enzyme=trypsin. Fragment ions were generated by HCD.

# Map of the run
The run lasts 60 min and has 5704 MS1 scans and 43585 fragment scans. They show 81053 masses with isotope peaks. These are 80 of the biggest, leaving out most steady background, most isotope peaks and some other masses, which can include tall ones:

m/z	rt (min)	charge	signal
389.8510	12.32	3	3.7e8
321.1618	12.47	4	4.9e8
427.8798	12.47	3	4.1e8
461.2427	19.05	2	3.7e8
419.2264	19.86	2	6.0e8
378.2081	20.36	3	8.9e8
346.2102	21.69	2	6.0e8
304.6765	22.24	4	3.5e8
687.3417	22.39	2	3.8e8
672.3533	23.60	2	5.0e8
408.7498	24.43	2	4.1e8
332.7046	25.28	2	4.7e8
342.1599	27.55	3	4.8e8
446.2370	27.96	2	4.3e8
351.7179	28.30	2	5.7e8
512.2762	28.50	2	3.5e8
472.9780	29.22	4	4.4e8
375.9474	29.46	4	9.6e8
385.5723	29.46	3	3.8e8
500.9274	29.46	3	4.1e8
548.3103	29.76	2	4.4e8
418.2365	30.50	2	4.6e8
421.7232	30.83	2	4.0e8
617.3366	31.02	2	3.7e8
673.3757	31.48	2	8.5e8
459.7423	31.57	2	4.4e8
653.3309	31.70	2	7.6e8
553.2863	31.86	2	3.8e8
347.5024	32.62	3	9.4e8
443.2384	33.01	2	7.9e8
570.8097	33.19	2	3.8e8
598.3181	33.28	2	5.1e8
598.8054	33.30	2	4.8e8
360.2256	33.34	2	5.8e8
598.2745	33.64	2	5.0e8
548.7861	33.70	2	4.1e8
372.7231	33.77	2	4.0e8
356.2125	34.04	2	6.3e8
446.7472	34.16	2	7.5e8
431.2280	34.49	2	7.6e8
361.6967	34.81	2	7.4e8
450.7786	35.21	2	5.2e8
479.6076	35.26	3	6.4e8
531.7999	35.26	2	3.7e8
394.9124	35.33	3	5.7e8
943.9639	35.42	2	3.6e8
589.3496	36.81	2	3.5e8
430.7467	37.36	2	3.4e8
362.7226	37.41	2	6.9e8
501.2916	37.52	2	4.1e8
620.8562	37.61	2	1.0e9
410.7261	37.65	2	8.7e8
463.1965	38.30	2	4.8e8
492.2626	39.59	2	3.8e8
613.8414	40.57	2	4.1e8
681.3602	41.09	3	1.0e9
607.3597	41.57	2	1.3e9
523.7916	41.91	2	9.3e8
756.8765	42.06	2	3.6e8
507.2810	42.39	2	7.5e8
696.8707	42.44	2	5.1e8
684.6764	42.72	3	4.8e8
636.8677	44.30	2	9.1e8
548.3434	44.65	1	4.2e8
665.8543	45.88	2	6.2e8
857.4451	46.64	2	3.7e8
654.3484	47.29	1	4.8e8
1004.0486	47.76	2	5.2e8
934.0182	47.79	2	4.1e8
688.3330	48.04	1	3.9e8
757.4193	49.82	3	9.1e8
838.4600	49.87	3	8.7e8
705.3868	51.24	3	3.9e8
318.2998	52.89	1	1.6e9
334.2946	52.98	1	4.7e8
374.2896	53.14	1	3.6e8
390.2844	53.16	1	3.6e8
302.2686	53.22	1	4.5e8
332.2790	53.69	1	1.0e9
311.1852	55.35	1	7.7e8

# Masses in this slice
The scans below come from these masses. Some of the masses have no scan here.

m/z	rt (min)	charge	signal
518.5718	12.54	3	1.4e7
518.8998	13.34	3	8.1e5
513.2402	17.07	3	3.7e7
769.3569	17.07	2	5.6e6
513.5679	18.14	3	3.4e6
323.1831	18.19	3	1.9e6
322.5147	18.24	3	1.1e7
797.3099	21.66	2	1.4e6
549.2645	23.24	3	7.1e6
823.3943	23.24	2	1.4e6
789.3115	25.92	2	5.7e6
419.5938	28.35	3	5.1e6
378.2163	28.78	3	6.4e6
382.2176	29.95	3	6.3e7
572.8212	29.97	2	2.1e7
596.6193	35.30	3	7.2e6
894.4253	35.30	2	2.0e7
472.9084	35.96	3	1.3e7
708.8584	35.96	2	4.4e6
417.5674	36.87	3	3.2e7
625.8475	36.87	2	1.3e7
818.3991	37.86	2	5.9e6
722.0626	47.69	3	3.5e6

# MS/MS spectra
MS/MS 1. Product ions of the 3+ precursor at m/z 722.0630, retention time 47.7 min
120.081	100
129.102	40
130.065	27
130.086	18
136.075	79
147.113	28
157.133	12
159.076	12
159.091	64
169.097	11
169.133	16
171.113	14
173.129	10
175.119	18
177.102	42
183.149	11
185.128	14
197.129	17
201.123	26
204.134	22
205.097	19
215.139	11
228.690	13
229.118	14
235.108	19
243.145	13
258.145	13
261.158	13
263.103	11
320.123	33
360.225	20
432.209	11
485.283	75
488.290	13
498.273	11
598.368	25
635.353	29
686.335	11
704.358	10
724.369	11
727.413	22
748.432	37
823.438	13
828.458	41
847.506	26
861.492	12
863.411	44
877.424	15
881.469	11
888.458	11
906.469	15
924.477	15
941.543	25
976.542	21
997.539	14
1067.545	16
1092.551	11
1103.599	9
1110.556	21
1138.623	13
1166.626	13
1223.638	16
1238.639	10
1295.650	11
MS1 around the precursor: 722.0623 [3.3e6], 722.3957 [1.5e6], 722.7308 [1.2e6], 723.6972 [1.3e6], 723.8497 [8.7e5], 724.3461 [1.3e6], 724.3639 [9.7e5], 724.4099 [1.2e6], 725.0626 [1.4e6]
Fragment ions: 159.091 imm. W | 175.119 y1 | 201.123 a2 | 229.118 b2 | 243.145 y5++ | 485.283 y5 | 598.368 y6 | 724.369 b7 | 727.413 y7 | 823.438 b8 | 828.458 y8 | 906.469 b9-H2O | 924.477 b9 | 941.543 y9 | 1092.551 b10-H2O | 1110.556 b10 | 1223.638 b11
Best match: EVSTGHIVTWLLTEIPVGGR [99%]

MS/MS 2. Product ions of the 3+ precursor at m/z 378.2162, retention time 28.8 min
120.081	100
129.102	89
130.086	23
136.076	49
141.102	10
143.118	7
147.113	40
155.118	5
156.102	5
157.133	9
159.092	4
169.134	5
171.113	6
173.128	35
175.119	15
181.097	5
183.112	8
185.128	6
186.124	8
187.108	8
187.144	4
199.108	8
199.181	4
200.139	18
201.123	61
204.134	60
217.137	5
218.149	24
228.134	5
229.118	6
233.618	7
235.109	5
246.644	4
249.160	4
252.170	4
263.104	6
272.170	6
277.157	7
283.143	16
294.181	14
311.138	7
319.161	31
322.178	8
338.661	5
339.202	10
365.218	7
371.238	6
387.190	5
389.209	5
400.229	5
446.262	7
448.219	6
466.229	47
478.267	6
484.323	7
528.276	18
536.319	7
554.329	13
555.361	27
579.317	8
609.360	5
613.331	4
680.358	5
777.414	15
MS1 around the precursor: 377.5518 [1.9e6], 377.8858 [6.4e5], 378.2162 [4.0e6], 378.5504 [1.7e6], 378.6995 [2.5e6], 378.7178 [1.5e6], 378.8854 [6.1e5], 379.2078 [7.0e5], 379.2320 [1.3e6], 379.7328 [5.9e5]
Fragment ions: 120.081 imm. F | 129.102 y1-H2O | 130.086 y1-NH3 | 147.113 y1 | 171.113 int(PT-CO) | 181.097 int(PT-H2O) | 186.124 y2-H2O | 187.108 y2-NH3 | 199.108 int(PT) | 200.139 a2 | 204.134 y2 | 228.134 b2 | 233.618 y4++ | 235.109 int(FD-CO) | 263.104 int(FD) | 319.161 y3 | 339.202 b3-NH3 | 389.209 y7++ | 448.219 y4-H2O | 466.229 y4 | 536.319 b5-H2O | 554.329 b5 | 579.317 y5 | 680.358 y6 | 777.414 y7
Best match: NLKPTIFDGK [99%]

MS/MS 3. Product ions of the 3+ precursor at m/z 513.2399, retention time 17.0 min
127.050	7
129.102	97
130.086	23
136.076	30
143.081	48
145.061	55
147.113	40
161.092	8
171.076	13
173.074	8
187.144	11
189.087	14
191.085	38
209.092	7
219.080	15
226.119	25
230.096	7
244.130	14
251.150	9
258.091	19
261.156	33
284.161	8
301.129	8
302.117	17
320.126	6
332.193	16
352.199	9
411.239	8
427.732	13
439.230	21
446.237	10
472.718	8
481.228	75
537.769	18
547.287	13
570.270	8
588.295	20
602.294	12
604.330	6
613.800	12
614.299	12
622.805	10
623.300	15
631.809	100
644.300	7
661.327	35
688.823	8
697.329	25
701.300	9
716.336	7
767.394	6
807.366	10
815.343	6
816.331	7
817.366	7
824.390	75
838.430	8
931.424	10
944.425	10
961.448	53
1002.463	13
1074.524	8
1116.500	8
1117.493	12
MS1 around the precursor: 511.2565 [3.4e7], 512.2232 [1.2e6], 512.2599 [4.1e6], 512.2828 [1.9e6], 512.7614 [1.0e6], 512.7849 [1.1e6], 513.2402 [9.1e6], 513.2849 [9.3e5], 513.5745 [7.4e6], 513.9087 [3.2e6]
Fragment ions: 127.050 b2-H2O | 129.102 y1-H2O | 130.086 y1-NH3 | 136.076 imm. Y | 145.061 b2 | 147.113 y1 | 161.092 int(ST-CO) | 171.076 int(ST-H2O) | 189.087 int(ST) | 191.085 int(SM-CO) | 219.080 int(SM) | 244.130 y2-NH3 | 251.150 int(IH) | 258.091 b3-H2O | 261.156 y2 | 301.129 int(HY) | 302.117 int(MST-H2O) | 320.126 int(MST) | 332.193 y3 | 352.199 int(TIH) | 439.230 int(STIH) | 446.237 y4 | 472.718 y8-NH3++ | 481.228 y8++ | 537.769 y9++ | 547.287 y5 | 588.295 y10++ | 622.805 y11-H2O++ | 623.300 y11-NH3++ | 631.809 y11++ | 644.300 y6-NH3 | 661.327 y6 | 688.823 y12-NH3++ | 697.329 y12++ | 807.366 y7-NH3 | 824.390 y7 | 944.425 y8-NH3 | 961.448 y8 | 1074.524 y9
Best match: GSMSTIHYNTNANK [99%]

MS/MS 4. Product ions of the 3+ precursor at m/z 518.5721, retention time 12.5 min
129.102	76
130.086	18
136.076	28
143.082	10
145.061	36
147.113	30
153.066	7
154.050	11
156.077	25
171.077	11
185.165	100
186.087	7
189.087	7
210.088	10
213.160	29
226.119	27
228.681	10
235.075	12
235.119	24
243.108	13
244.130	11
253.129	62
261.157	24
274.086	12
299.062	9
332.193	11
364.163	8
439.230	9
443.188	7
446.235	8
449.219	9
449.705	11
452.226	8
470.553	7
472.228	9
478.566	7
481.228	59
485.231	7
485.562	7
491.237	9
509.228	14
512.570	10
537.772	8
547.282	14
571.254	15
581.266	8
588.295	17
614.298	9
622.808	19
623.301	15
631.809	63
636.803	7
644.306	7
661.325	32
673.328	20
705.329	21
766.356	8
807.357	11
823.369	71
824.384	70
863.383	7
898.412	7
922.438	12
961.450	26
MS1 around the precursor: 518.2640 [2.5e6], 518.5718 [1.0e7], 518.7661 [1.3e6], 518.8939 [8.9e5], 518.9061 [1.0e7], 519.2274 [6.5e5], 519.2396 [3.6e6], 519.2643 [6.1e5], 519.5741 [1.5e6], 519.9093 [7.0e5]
Against scan 3, this peptide measures about 16.00 Da heavier. The peaks in common include scan 3's y5, y6, y7, y8, y8++, y9++, y10++ and y11++. Shifted by that mass, divided by the ion's charge: that scan's y12++ to 705.329.
Fragment ions: 129.102 y1-H2O | 130.086 y1-NH3 | 136.076 imm. Y | 145.061 b2 | 147.113 y1 | 171.077 int(ST-H2O) | 186.087 int(NA) | 189.087 int(ST) | 235.075 int(SM[Oxidation]) | 244.130 y2-NH3 | 261.157 y2 | 274.086 b3-H2O | 332.193 y3 | 439.230 int(STIH) | 446.235 y4 | 470.553 y12+++ | 472.228 y8-H2O++ | 481.228 y8++ | 512.570 precursor-H2O+++ | 537.772 y9++ | 547.282 y5 | 588.295 y10++ | 622.808 y11-H2O++ | 623.301 y11-NH3++ | 631.809 y11++ | 644.306 y6-NH3 | 661.325 y6 | 673.328 y12-CH4SO++ | 705.329 y12++ | 807.357 y7-NH3 | 824.384 y7 | 961.450 y8
Best match: GSM[Oxidation]STIHYNTNANK [99%]

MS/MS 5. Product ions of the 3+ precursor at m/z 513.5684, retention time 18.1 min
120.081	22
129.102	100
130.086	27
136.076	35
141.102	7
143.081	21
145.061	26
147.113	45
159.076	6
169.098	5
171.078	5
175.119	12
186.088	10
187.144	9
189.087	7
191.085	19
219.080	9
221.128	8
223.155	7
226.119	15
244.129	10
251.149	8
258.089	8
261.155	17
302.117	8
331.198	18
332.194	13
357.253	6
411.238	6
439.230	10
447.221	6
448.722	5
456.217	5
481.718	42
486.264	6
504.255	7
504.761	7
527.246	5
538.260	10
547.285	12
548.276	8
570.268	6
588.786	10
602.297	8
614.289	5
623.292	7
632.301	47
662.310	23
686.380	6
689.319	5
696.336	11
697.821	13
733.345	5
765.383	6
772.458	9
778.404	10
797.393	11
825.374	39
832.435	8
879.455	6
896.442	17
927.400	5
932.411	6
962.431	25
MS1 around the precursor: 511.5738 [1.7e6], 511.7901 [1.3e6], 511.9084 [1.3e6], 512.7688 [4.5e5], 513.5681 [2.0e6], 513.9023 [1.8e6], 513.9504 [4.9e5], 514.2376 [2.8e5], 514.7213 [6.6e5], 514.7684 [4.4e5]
Compared with scan 3, the neutral mass is about 0.99 Da heavier. Shared peaks include that scan's b2, y1, y2 and y3. Moved by the same mass, divided by the ion's charge: scan 3's y4 to 447.221, y6 to 662.310, y7 to 825.374, y8 to 962.431, y8++ to 481.718.
Fragment ions: 129.102 y1-H2O | 130.086 y1-NH3 | 136.076 imm. Y | 145.061 b2 | 147.113 y1 | 171.078 int(ST-H2O) | 186.088 int(AN) | 189.087 int(ST) | 191.085 int(SM-CO) | 219.080 int(SM) | 223.155 int(IH-CO) | 244.129 y2-NH3 | 251.149 int(IH) | 258.089 b3-H2O | 261.155 y2 | 332.194 y3 | 439.230 int(STIH) | 447.221 y4 | 481.718 y8++ | 538.260 y9++ | 588.786 y10++ | 623.292 y11-H2O++ | 632.301 y11++ | 662.310 y6 | 697.821 y12++ | 825.374 y7 | 962.431 y8
Best match: GSMSTIHYNTN[Deamidated]ANK [55%]; alternatively GSMSTIHYN[Deamidated]TNANK [45%]
The peaks do not settle the modification site.

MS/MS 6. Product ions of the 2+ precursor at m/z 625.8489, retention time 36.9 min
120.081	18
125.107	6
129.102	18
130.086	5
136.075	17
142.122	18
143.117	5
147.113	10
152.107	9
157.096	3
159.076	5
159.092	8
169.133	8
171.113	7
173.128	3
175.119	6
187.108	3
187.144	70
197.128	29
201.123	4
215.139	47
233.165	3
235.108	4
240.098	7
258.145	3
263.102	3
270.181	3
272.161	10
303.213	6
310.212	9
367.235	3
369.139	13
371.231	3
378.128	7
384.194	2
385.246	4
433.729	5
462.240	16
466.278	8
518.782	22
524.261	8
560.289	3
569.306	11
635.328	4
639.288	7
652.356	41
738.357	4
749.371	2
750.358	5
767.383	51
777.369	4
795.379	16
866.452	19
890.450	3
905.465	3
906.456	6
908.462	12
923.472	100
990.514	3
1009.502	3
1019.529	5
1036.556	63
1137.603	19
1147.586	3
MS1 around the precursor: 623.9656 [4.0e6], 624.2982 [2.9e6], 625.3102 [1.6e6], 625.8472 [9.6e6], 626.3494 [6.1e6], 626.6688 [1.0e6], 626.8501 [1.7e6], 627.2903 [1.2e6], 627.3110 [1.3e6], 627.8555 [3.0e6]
Fragment ions: 129.102 y1-H2O | 130.086 y1-NH3 | 136.075 imm. Y | 143.117 int(LG-CO) | 147.113 y1 | 157.096 int(GV) | 159.092 imm. W | 171.113 int(LG) | 187.144 a2 | 197.128 b2-H2O | 215.139 b2 | 270.181 int(LGV) | 272.161 int(TLG) | 303.213 y2 | 310.212 b3-H2O | 367.235 b4-H2O | 371.231 int(TLGV) | 384.194 y5++ | 385.246 b4 | 433.729 y6++ | 462.240 y7++ | 466.278 y3 | 518.782 y8++ | 569.306 y9++ | 635.328 y4-NH3 | 652.356 y4 | 749.371 y5-H2O | 750.358 y5-NH3 | 767.383 y5 | 866.452 y6 | 905.465 y7-H2O | 923.472 y7 | 1019.529 y8-NH3 | 1036.556 y8 | 1137.603 y9
Best match: LTLGVDWYRK [99%]

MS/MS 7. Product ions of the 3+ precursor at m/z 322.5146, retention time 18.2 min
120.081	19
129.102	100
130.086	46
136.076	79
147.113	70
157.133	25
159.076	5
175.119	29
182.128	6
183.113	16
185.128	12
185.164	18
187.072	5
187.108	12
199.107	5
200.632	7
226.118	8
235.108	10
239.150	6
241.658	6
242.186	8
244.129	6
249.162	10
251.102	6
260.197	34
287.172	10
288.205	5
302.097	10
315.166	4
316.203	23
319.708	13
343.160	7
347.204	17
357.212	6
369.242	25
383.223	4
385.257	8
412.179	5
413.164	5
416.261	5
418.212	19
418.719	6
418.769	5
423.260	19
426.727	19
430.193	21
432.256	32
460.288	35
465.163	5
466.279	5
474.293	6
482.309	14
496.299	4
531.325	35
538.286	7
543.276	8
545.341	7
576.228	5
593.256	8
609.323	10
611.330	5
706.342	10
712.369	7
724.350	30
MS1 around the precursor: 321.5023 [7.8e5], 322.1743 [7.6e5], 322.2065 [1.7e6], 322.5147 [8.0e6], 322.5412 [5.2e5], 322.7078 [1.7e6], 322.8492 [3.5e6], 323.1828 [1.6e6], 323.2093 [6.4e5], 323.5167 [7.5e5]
Fragment ions: 129.102 y1-H2O | 130.086 y1-NH3 | 136.076 imm. Y | 147.113 y1 | 242.186 b2 | 260.197 y2 | 302.097 int(DAD) | 315.166 int(KDA) | 357.212 b3 | 418.212 y7-NH3++ | 423.260 y3 | 426.727 y7++ | 430.193 int(KDAD) | 465.163 int(DADY) | 538.286 y4 | 543.276 b5 | 609.323 y5 | 706.342 b6 | 724.350 y6
Best match: IKDADYLK [99%]

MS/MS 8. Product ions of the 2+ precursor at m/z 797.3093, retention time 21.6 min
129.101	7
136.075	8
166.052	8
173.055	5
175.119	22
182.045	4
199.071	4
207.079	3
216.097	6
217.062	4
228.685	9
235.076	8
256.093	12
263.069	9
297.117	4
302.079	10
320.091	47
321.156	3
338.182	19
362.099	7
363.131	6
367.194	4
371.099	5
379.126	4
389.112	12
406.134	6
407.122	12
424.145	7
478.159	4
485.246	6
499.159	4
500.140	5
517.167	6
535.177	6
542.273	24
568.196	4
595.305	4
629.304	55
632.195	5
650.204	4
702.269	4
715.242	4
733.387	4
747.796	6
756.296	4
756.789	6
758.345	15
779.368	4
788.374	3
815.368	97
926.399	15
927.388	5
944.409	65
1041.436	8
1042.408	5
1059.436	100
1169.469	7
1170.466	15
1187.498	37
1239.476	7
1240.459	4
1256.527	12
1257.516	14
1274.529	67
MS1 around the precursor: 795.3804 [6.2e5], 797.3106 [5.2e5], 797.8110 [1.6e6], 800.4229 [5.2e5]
Fragment ions: 136.075 imm. Y | 173.055 b2 | 175.119 y1 | 207.079 int(M[Oxidation]S-CO) | 216.097 int(SQ) | 217.062 int(M[Oxidation]S-H2O) | 235.076 int(M[Oxidation]S) | 256.093 b3-CH4SO | 263.069 int(DM[Oxidation]) | 302.079 b3-H2O | 320.091 b3 | 321.156 y2-NH3 | 338.182 y2 | 363.131 int(M[Oxidation]SQ) | 379.126 a4 | 389.112 b4-H2O | 407.122 b4 | 478.159 int(DM[Oxidation]SQ) | 485.246 y3 | 517.167 b5-H2O | 535.177 b5 | 542.273 y4 | 629.304 y5 | 632.195 b6-H2O | 650.204 b6 | 758.345 y6 | 815.368 y7 | 926.399 y8-H2O | 927.388 y8-NH3 | 944.409 y8 | 1041.436 y9-H2O | 1042.408 y9-NH3 | 1059.436 y9 | 1169.469 y10-H2O | 1170.466 y10-NH3 | 1187.498 y10 | 1256.527 y11-H2O | 1257.516 y11-NH3 | 1274.529 y11
Best match: GDM[Oxidation]SQDEGESGFYR [99%]

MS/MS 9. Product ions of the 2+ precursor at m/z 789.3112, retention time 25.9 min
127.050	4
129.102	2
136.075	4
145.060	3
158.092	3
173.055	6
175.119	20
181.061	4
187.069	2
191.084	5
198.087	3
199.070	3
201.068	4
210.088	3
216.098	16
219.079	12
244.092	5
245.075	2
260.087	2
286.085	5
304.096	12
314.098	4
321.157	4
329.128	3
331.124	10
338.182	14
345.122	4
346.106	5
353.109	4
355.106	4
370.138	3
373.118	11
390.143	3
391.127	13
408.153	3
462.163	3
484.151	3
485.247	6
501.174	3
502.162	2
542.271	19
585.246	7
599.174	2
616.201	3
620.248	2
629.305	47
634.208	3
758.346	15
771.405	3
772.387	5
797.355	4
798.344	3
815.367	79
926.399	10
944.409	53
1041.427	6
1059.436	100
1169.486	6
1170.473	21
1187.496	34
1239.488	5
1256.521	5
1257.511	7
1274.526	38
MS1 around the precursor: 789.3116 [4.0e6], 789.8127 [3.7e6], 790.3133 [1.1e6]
Relative to scan 8, this peptide measures about 16.00 Da lighter. The peaks in common include scan 8's y4, y5, y6, y7, y8, y9, y10 and y11. Shifted by that mass: scan 8's b3 to 304.096, b4 to 391.127, b6 to 634.208.
Fragment ions: 136.075 imm. Y | 145.060 a2 | 158.092 y1-NH3 | 173.055 b2 | 175.119 y1 | 191.084 int(MS-CO) | 198.087 int(SQ-H2O) | 201.068 int(MS-H2O) | 216.098 int(SQ) | 219.079 int(MS) | 244.092 int(QD) | 245.075 int(DE) | 286.085 b3-H2O | 304.096 b3 | 321.157 y2-NH3 | 331.124 int(SQD) | 338.182 y2 | 373.118 b4-H2O | 391.127 b4 | 462.163 int(DMSQ) | 485.247 y3 | 501.174 b5-H2O | 502.162 b5-NH3 | 542.271 y4 | 585.246 y10-H2O++ | 616.201 b6-H2O | 629.305 y5 | 634.208 b6 | 758.346 y6 | 797.355 y7-H2O | 798.344 y7-NH3 | 815.367 y7 | 926.399 y8-H2O | 944.409 y8 | 1041.427 y9-H2O | 1059.436 y9 | 1169.486 y10-H2O | 1170.473 y10-NH3 | 1187.496 y10 | 1256.521 y11-H2O | 1257.511 y11-NH3 | 1274.526 y11
Best match: GDMSQDEGESGFYR [99%]

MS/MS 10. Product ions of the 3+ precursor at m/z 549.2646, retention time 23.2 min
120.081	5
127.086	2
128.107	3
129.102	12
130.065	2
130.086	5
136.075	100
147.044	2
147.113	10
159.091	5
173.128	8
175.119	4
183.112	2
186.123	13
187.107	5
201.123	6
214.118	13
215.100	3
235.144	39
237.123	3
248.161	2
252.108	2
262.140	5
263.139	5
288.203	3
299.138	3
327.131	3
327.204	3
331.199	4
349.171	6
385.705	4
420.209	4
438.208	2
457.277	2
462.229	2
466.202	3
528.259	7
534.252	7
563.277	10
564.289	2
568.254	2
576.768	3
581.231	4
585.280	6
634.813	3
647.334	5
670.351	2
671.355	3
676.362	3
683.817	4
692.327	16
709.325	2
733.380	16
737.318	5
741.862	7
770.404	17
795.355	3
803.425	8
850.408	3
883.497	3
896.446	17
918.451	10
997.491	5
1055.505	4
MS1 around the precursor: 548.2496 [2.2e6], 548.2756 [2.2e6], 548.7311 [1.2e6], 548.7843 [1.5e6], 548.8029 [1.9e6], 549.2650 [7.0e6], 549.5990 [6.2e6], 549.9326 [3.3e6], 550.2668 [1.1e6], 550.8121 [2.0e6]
Fragment ions: 129.102 y1-H2O | 130.086 y1-NH3 | 136.075 imm. Y | 147.113 y1 | 186.123 int(VN-CO) | 187.107 int(VD-CO) | 214.118 int(VN) | 215.100 int(VD) | 235.144 a2 | 252.108 int(NH) | 262.140 y2 | 263.139 b2 | 327.204 int(VIN) | 349.171 y3 | 420.209 y4 | 466.202 int(DVNH) | 528.259 y10++ | 534.252 y5 | 576.768 y11-NH3++ | 585.280 y11++ | 634.813 y12++ | 647.334 y6 | 683.817 b13-H2O++ | 692.327 y13++ | 741.862 y14++ | 803.425 y8 | 918.451 y9 | 1055.505 y10
Best match: YVDVNHDGVINASDK [99%]

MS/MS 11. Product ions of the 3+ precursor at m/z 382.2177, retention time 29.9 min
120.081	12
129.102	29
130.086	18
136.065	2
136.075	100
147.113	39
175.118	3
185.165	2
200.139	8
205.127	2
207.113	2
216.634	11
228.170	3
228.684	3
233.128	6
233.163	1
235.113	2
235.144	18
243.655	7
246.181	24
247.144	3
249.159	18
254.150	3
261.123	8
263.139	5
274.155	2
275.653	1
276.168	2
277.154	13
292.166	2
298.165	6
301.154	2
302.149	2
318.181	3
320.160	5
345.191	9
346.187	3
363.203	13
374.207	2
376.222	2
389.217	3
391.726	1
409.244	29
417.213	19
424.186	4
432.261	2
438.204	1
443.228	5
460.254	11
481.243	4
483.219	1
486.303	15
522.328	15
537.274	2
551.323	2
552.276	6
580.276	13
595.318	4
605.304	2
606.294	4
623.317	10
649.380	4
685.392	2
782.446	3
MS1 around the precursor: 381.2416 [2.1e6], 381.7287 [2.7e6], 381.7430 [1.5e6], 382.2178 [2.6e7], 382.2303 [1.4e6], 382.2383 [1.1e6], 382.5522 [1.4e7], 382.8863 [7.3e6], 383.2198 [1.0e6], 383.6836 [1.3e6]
Fragment ions: 129.102 y1-H2O | 130.086 y1-NH3 | 136.075 imm. Y | 147.113 y1 | 200.139 b2 | 205.127 y3++ | 228.170 y2-H2O | 233.128 int(YP-CO) | 235.144 int(YV-CO) | 246.181 y2 | 249.159 int(YI-CO) | 261.123 int(YP) | 263.139 int(YV) | 277.154 int(YI) | 292.166 int(KY) | 345.191 b3-H2O | 363.203 b3 | 374.207 int(PYI) | 376.222 int(IYV) | 389.217 int(KYP) | 391.726 y6++ | 409.244 y3 | 424.186 int(YPY) | 432.261 a4 | 443.228 b4-NH3 | 460.254 b4 | 522.328 y4 | 537.274 int(YPYI) | 605.304 b5-H2O | 606.294 b5-NH3 | 623.317 b5 | 685.392 y5 | 782.446 y6
Best match: AKYPYIYVK [99%]

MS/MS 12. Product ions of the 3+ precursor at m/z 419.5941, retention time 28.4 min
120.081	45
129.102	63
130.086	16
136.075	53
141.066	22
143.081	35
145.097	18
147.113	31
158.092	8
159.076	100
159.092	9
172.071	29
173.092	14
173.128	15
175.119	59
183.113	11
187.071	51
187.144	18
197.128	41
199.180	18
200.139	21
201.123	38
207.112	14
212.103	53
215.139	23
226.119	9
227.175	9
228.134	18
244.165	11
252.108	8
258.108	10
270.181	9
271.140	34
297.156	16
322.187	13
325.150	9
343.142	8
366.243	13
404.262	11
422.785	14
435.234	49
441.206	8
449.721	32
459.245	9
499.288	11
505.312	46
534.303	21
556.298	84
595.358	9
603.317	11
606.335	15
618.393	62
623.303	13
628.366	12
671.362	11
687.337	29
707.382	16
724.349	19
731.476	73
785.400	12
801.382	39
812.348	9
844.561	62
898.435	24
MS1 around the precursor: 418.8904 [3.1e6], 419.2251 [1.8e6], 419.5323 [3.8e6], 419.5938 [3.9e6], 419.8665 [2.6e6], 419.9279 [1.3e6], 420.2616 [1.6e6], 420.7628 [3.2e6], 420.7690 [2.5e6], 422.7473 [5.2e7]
Fragment ions: 143.081 b2 | 158.092 y1-NH3 | 175.119 y1 | 270.181 int(GVI) | 271.140 int(NGV) | 366.243 y6++ | 404.262 y3 | 422.785 y7++ | 505.312 y4 | 618.393 y5 | 731.476 y6 | 844.561 y7
Best match: AANGVILITTKR [85%]; alternatively AANGVIIITTKR [15%]
Mass alone cannot separate the I and L versions.

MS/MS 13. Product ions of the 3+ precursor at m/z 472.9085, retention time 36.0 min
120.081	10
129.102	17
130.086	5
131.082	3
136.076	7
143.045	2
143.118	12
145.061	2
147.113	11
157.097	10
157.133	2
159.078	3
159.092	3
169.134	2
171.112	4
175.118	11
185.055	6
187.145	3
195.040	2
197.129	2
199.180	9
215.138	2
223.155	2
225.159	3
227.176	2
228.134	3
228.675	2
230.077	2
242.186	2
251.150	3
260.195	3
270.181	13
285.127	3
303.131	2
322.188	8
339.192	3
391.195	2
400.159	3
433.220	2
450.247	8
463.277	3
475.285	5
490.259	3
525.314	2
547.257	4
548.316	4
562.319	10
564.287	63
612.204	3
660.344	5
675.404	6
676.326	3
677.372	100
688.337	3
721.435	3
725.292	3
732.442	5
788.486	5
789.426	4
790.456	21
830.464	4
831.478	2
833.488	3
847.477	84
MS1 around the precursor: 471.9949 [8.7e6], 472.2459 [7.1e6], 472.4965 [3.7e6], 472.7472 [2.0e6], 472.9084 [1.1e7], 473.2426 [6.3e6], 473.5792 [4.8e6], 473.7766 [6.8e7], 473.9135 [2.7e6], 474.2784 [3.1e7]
Fragment ions: 120.081 imm. F | 129.102 y1-H2O | 130.086 y1-NH3 | 147.113 y1 | 230.077 b2 | 242.186 y2-H2O | 260.195 y2 | 463.277 y9++ | 475.285 y5 | 562.319 y6 | 612.204 b5-NH3 | 675.404 y7 | 725.292 b6-NH3 | 788.486 y8
Best match: DNDFHLLSGSAIK [90%]

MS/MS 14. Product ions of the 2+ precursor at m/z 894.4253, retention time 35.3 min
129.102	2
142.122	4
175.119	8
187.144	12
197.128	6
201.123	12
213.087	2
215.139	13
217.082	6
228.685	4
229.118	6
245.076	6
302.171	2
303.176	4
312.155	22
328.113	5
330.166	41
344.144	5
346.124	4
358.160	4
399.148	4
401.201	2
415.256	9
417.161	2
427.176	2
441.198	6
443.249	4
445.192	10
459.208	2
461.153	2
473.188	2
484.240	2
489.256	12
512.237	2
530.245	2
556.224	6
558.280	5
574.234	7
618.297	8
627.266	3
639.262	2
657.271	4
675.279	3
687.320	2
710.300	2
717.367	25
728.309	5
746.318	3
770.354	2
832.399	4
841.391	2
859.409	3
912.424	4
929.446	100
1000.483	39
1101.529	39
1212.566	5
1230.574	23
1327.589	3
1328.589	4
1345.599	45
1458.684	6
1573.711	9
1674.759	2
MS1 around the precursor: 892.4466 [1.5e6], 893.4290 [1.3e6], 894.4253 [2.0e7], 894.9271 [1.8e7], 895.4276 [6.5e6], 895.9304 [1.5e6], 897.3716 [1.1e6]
Fragment ions: 175.119 y1 | 187.144 a2 | 197.128 b2-H2O | 201.123 int(DI-CO) | 213.087 int(PD) | 215.139 b2 | 217.082 int(TD) | 229.118 int(DI) | 245.076 int(DE) | 302.171 a3 | 303.176 y2 | 312.155 b3-H2O | 328.113 int(DET-H2O) | 330.166 b3 | 344.144 int(DID) | 346.124 int(DET) | 358.160 int(IDE) | 415.256 a4 | 417.161 int(DETA) | 441.198 int(PDVE) | 443.249 b4 | 445.192 int(TDID) | 459.208 int(IDET) | 473.188 int(DIDE) | 489.256 y3 | 558.280 b5 | 618.297 y4 | 687.320 b6 | 717.367 y5 | 770.354 b7-H2O | 832.399 y6 | 841.391 b8-H2O | 859.409 b8 | 912.424 y7-NH3 | 929.446 y7 | 1000.483 y8 | 1101.529 y9 | 1212.566 y10-H2O | 1230.574 y10 | 1327.589 y11-H2O | 1328.589 y11-H2O M+1 | 1345.599 y11 | 1458.684 y12 | 1573.711 y13 | 1674.759 y14
Best match: ITDIDETAPDVEWQR [99%]

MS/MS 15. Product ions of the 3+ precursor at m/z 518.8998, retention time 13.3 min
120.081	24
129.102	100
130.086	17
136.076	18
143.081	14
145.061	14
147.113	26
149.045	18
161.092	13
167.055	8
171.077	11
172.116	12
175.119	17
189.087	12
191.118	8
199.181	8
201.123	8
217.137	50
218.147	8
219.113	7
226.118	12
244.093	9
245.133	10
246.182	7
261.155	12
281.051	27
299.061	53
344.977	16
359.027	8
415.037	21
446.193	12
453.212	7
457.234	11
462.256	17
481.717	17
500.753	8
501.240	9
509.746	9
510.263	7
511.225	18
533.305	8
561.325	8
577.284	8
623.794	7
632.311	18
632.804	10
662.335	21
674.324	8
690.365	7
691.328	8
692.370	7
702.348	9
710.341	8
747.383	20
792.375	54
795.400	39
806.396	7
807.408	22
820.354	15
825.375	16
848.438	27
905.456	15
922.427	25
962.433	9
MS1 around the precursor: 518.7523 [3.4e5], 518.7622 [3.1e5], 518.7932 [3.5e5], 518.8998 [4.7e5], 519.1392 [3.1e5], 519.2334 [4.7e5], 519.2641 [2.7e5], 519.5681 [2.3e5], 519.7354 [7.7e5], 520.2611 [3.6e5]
Fragment ions: 129.102 y1-H2O | 130.086 y1-NH3 | 136.076 imm. Y | 145.061 b2 | 147.113 y1 | 261.155 y2 | 481.717 y8++ | 623.794 y11-NH3++ | 632.311 y11++ | 825.375 y7 | 962.433 y8
Best match: GSM[Oxidation]STIHYN[Deamidated]TNANK [35%]; alternatively GSM[Oxidation]STIHYNTN[Deamidated]ANK [35%]
The peaks do not settle the modification site.

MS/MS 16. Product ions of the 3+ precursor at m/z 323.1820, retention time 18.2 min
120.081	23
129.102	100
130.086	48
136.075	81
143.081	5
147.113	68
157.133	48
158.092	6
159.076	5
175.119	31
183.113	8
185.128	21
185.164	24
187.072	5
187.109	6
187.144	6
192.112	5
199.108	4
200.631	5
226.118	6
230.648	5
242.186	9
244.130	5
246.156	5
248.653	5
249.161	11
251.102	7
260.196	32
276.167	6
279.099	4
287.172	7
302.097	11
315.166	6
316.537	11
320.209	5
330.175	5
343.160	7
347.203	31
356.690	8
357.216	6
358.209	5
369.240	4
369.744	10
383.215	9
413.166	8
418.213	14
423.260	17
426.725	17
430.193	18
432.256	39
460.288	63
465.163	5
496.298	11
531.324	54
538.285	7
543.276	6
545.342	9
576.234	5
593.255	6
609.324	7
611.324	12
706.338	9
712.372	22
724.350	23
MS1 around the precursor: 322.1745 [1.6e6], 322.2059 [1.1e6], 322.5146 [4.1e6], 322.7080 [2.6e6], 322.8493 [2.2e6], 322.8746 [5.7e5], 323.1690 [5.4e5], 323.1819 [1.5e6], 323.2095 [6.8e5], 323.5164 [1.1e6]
Fragment ions: 129.102 y1-H2O | 130.086 y1-NH3 | 136.075 imm. Y | 147.113 y1 | 242.186 b2 | 260.196 y2 | 302.097 int(DAD) | 315.166 int(KDA) | 357.216 b3 | 418.213 y7-NH3++ | 423.260 y3 | 426.725 y7++ | 430.193 int(KDAD) | 465.163 int(DADY) | 538.285 y4 | 543.276 b5 | 609.324 y5 | 706.338 b6 | 724.350 y6
Best match: IKDADYLK isolated at M+2 [99%]

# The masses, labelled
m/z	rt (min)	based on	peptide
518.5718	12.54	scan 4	GSM[Oxidation]STIHYNTNANK
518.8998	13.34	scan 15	GSM[Oxidation]STIHYN[Deamidated]TNANK (only a guess)
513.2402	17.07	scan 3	GSMSTIHYNTNANK
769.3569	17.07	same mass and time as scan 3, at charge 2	GSMSTIHYNTNANK
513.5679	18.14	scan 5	GSMSTIHYNTN[Deamidated]ANK (site uncertain)
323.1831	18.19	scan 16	IKDADYLK isolated at M+2
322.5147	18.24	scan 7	IKDADYLK
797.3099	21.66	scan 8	GDM[Oxidation]SQDEGESGFYR
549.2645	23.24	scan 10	YVDVNHDGVINASDK
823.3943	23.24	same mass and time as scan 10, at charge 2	YVDVNHDGVINASDK
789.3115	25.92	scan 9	GDMSQDEGESGFYR
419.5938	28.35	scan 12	AANGVILITTKR
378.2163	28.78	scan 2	NLKPTIFDGK
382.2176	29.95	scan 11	AKYPYIYVK
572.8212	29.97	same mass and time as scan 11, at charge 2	AKYPYIYVK
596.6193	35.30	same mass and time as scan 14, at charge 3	ITDIDETAPDVEWQR
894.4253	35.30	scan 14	ITDIDETAPDVEWQR
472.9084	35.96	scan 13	DNDFHLLSGSAIK
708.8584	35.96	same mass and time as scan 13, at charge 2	DNDFHLLSGSAIK
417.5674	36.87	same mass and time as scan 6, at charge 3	LTLGVDWYRK
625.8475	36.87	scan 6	LTLGVDWYRK
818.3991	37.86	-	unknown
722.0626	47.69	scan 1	EVSTGHIVTWLLTEIPVGGR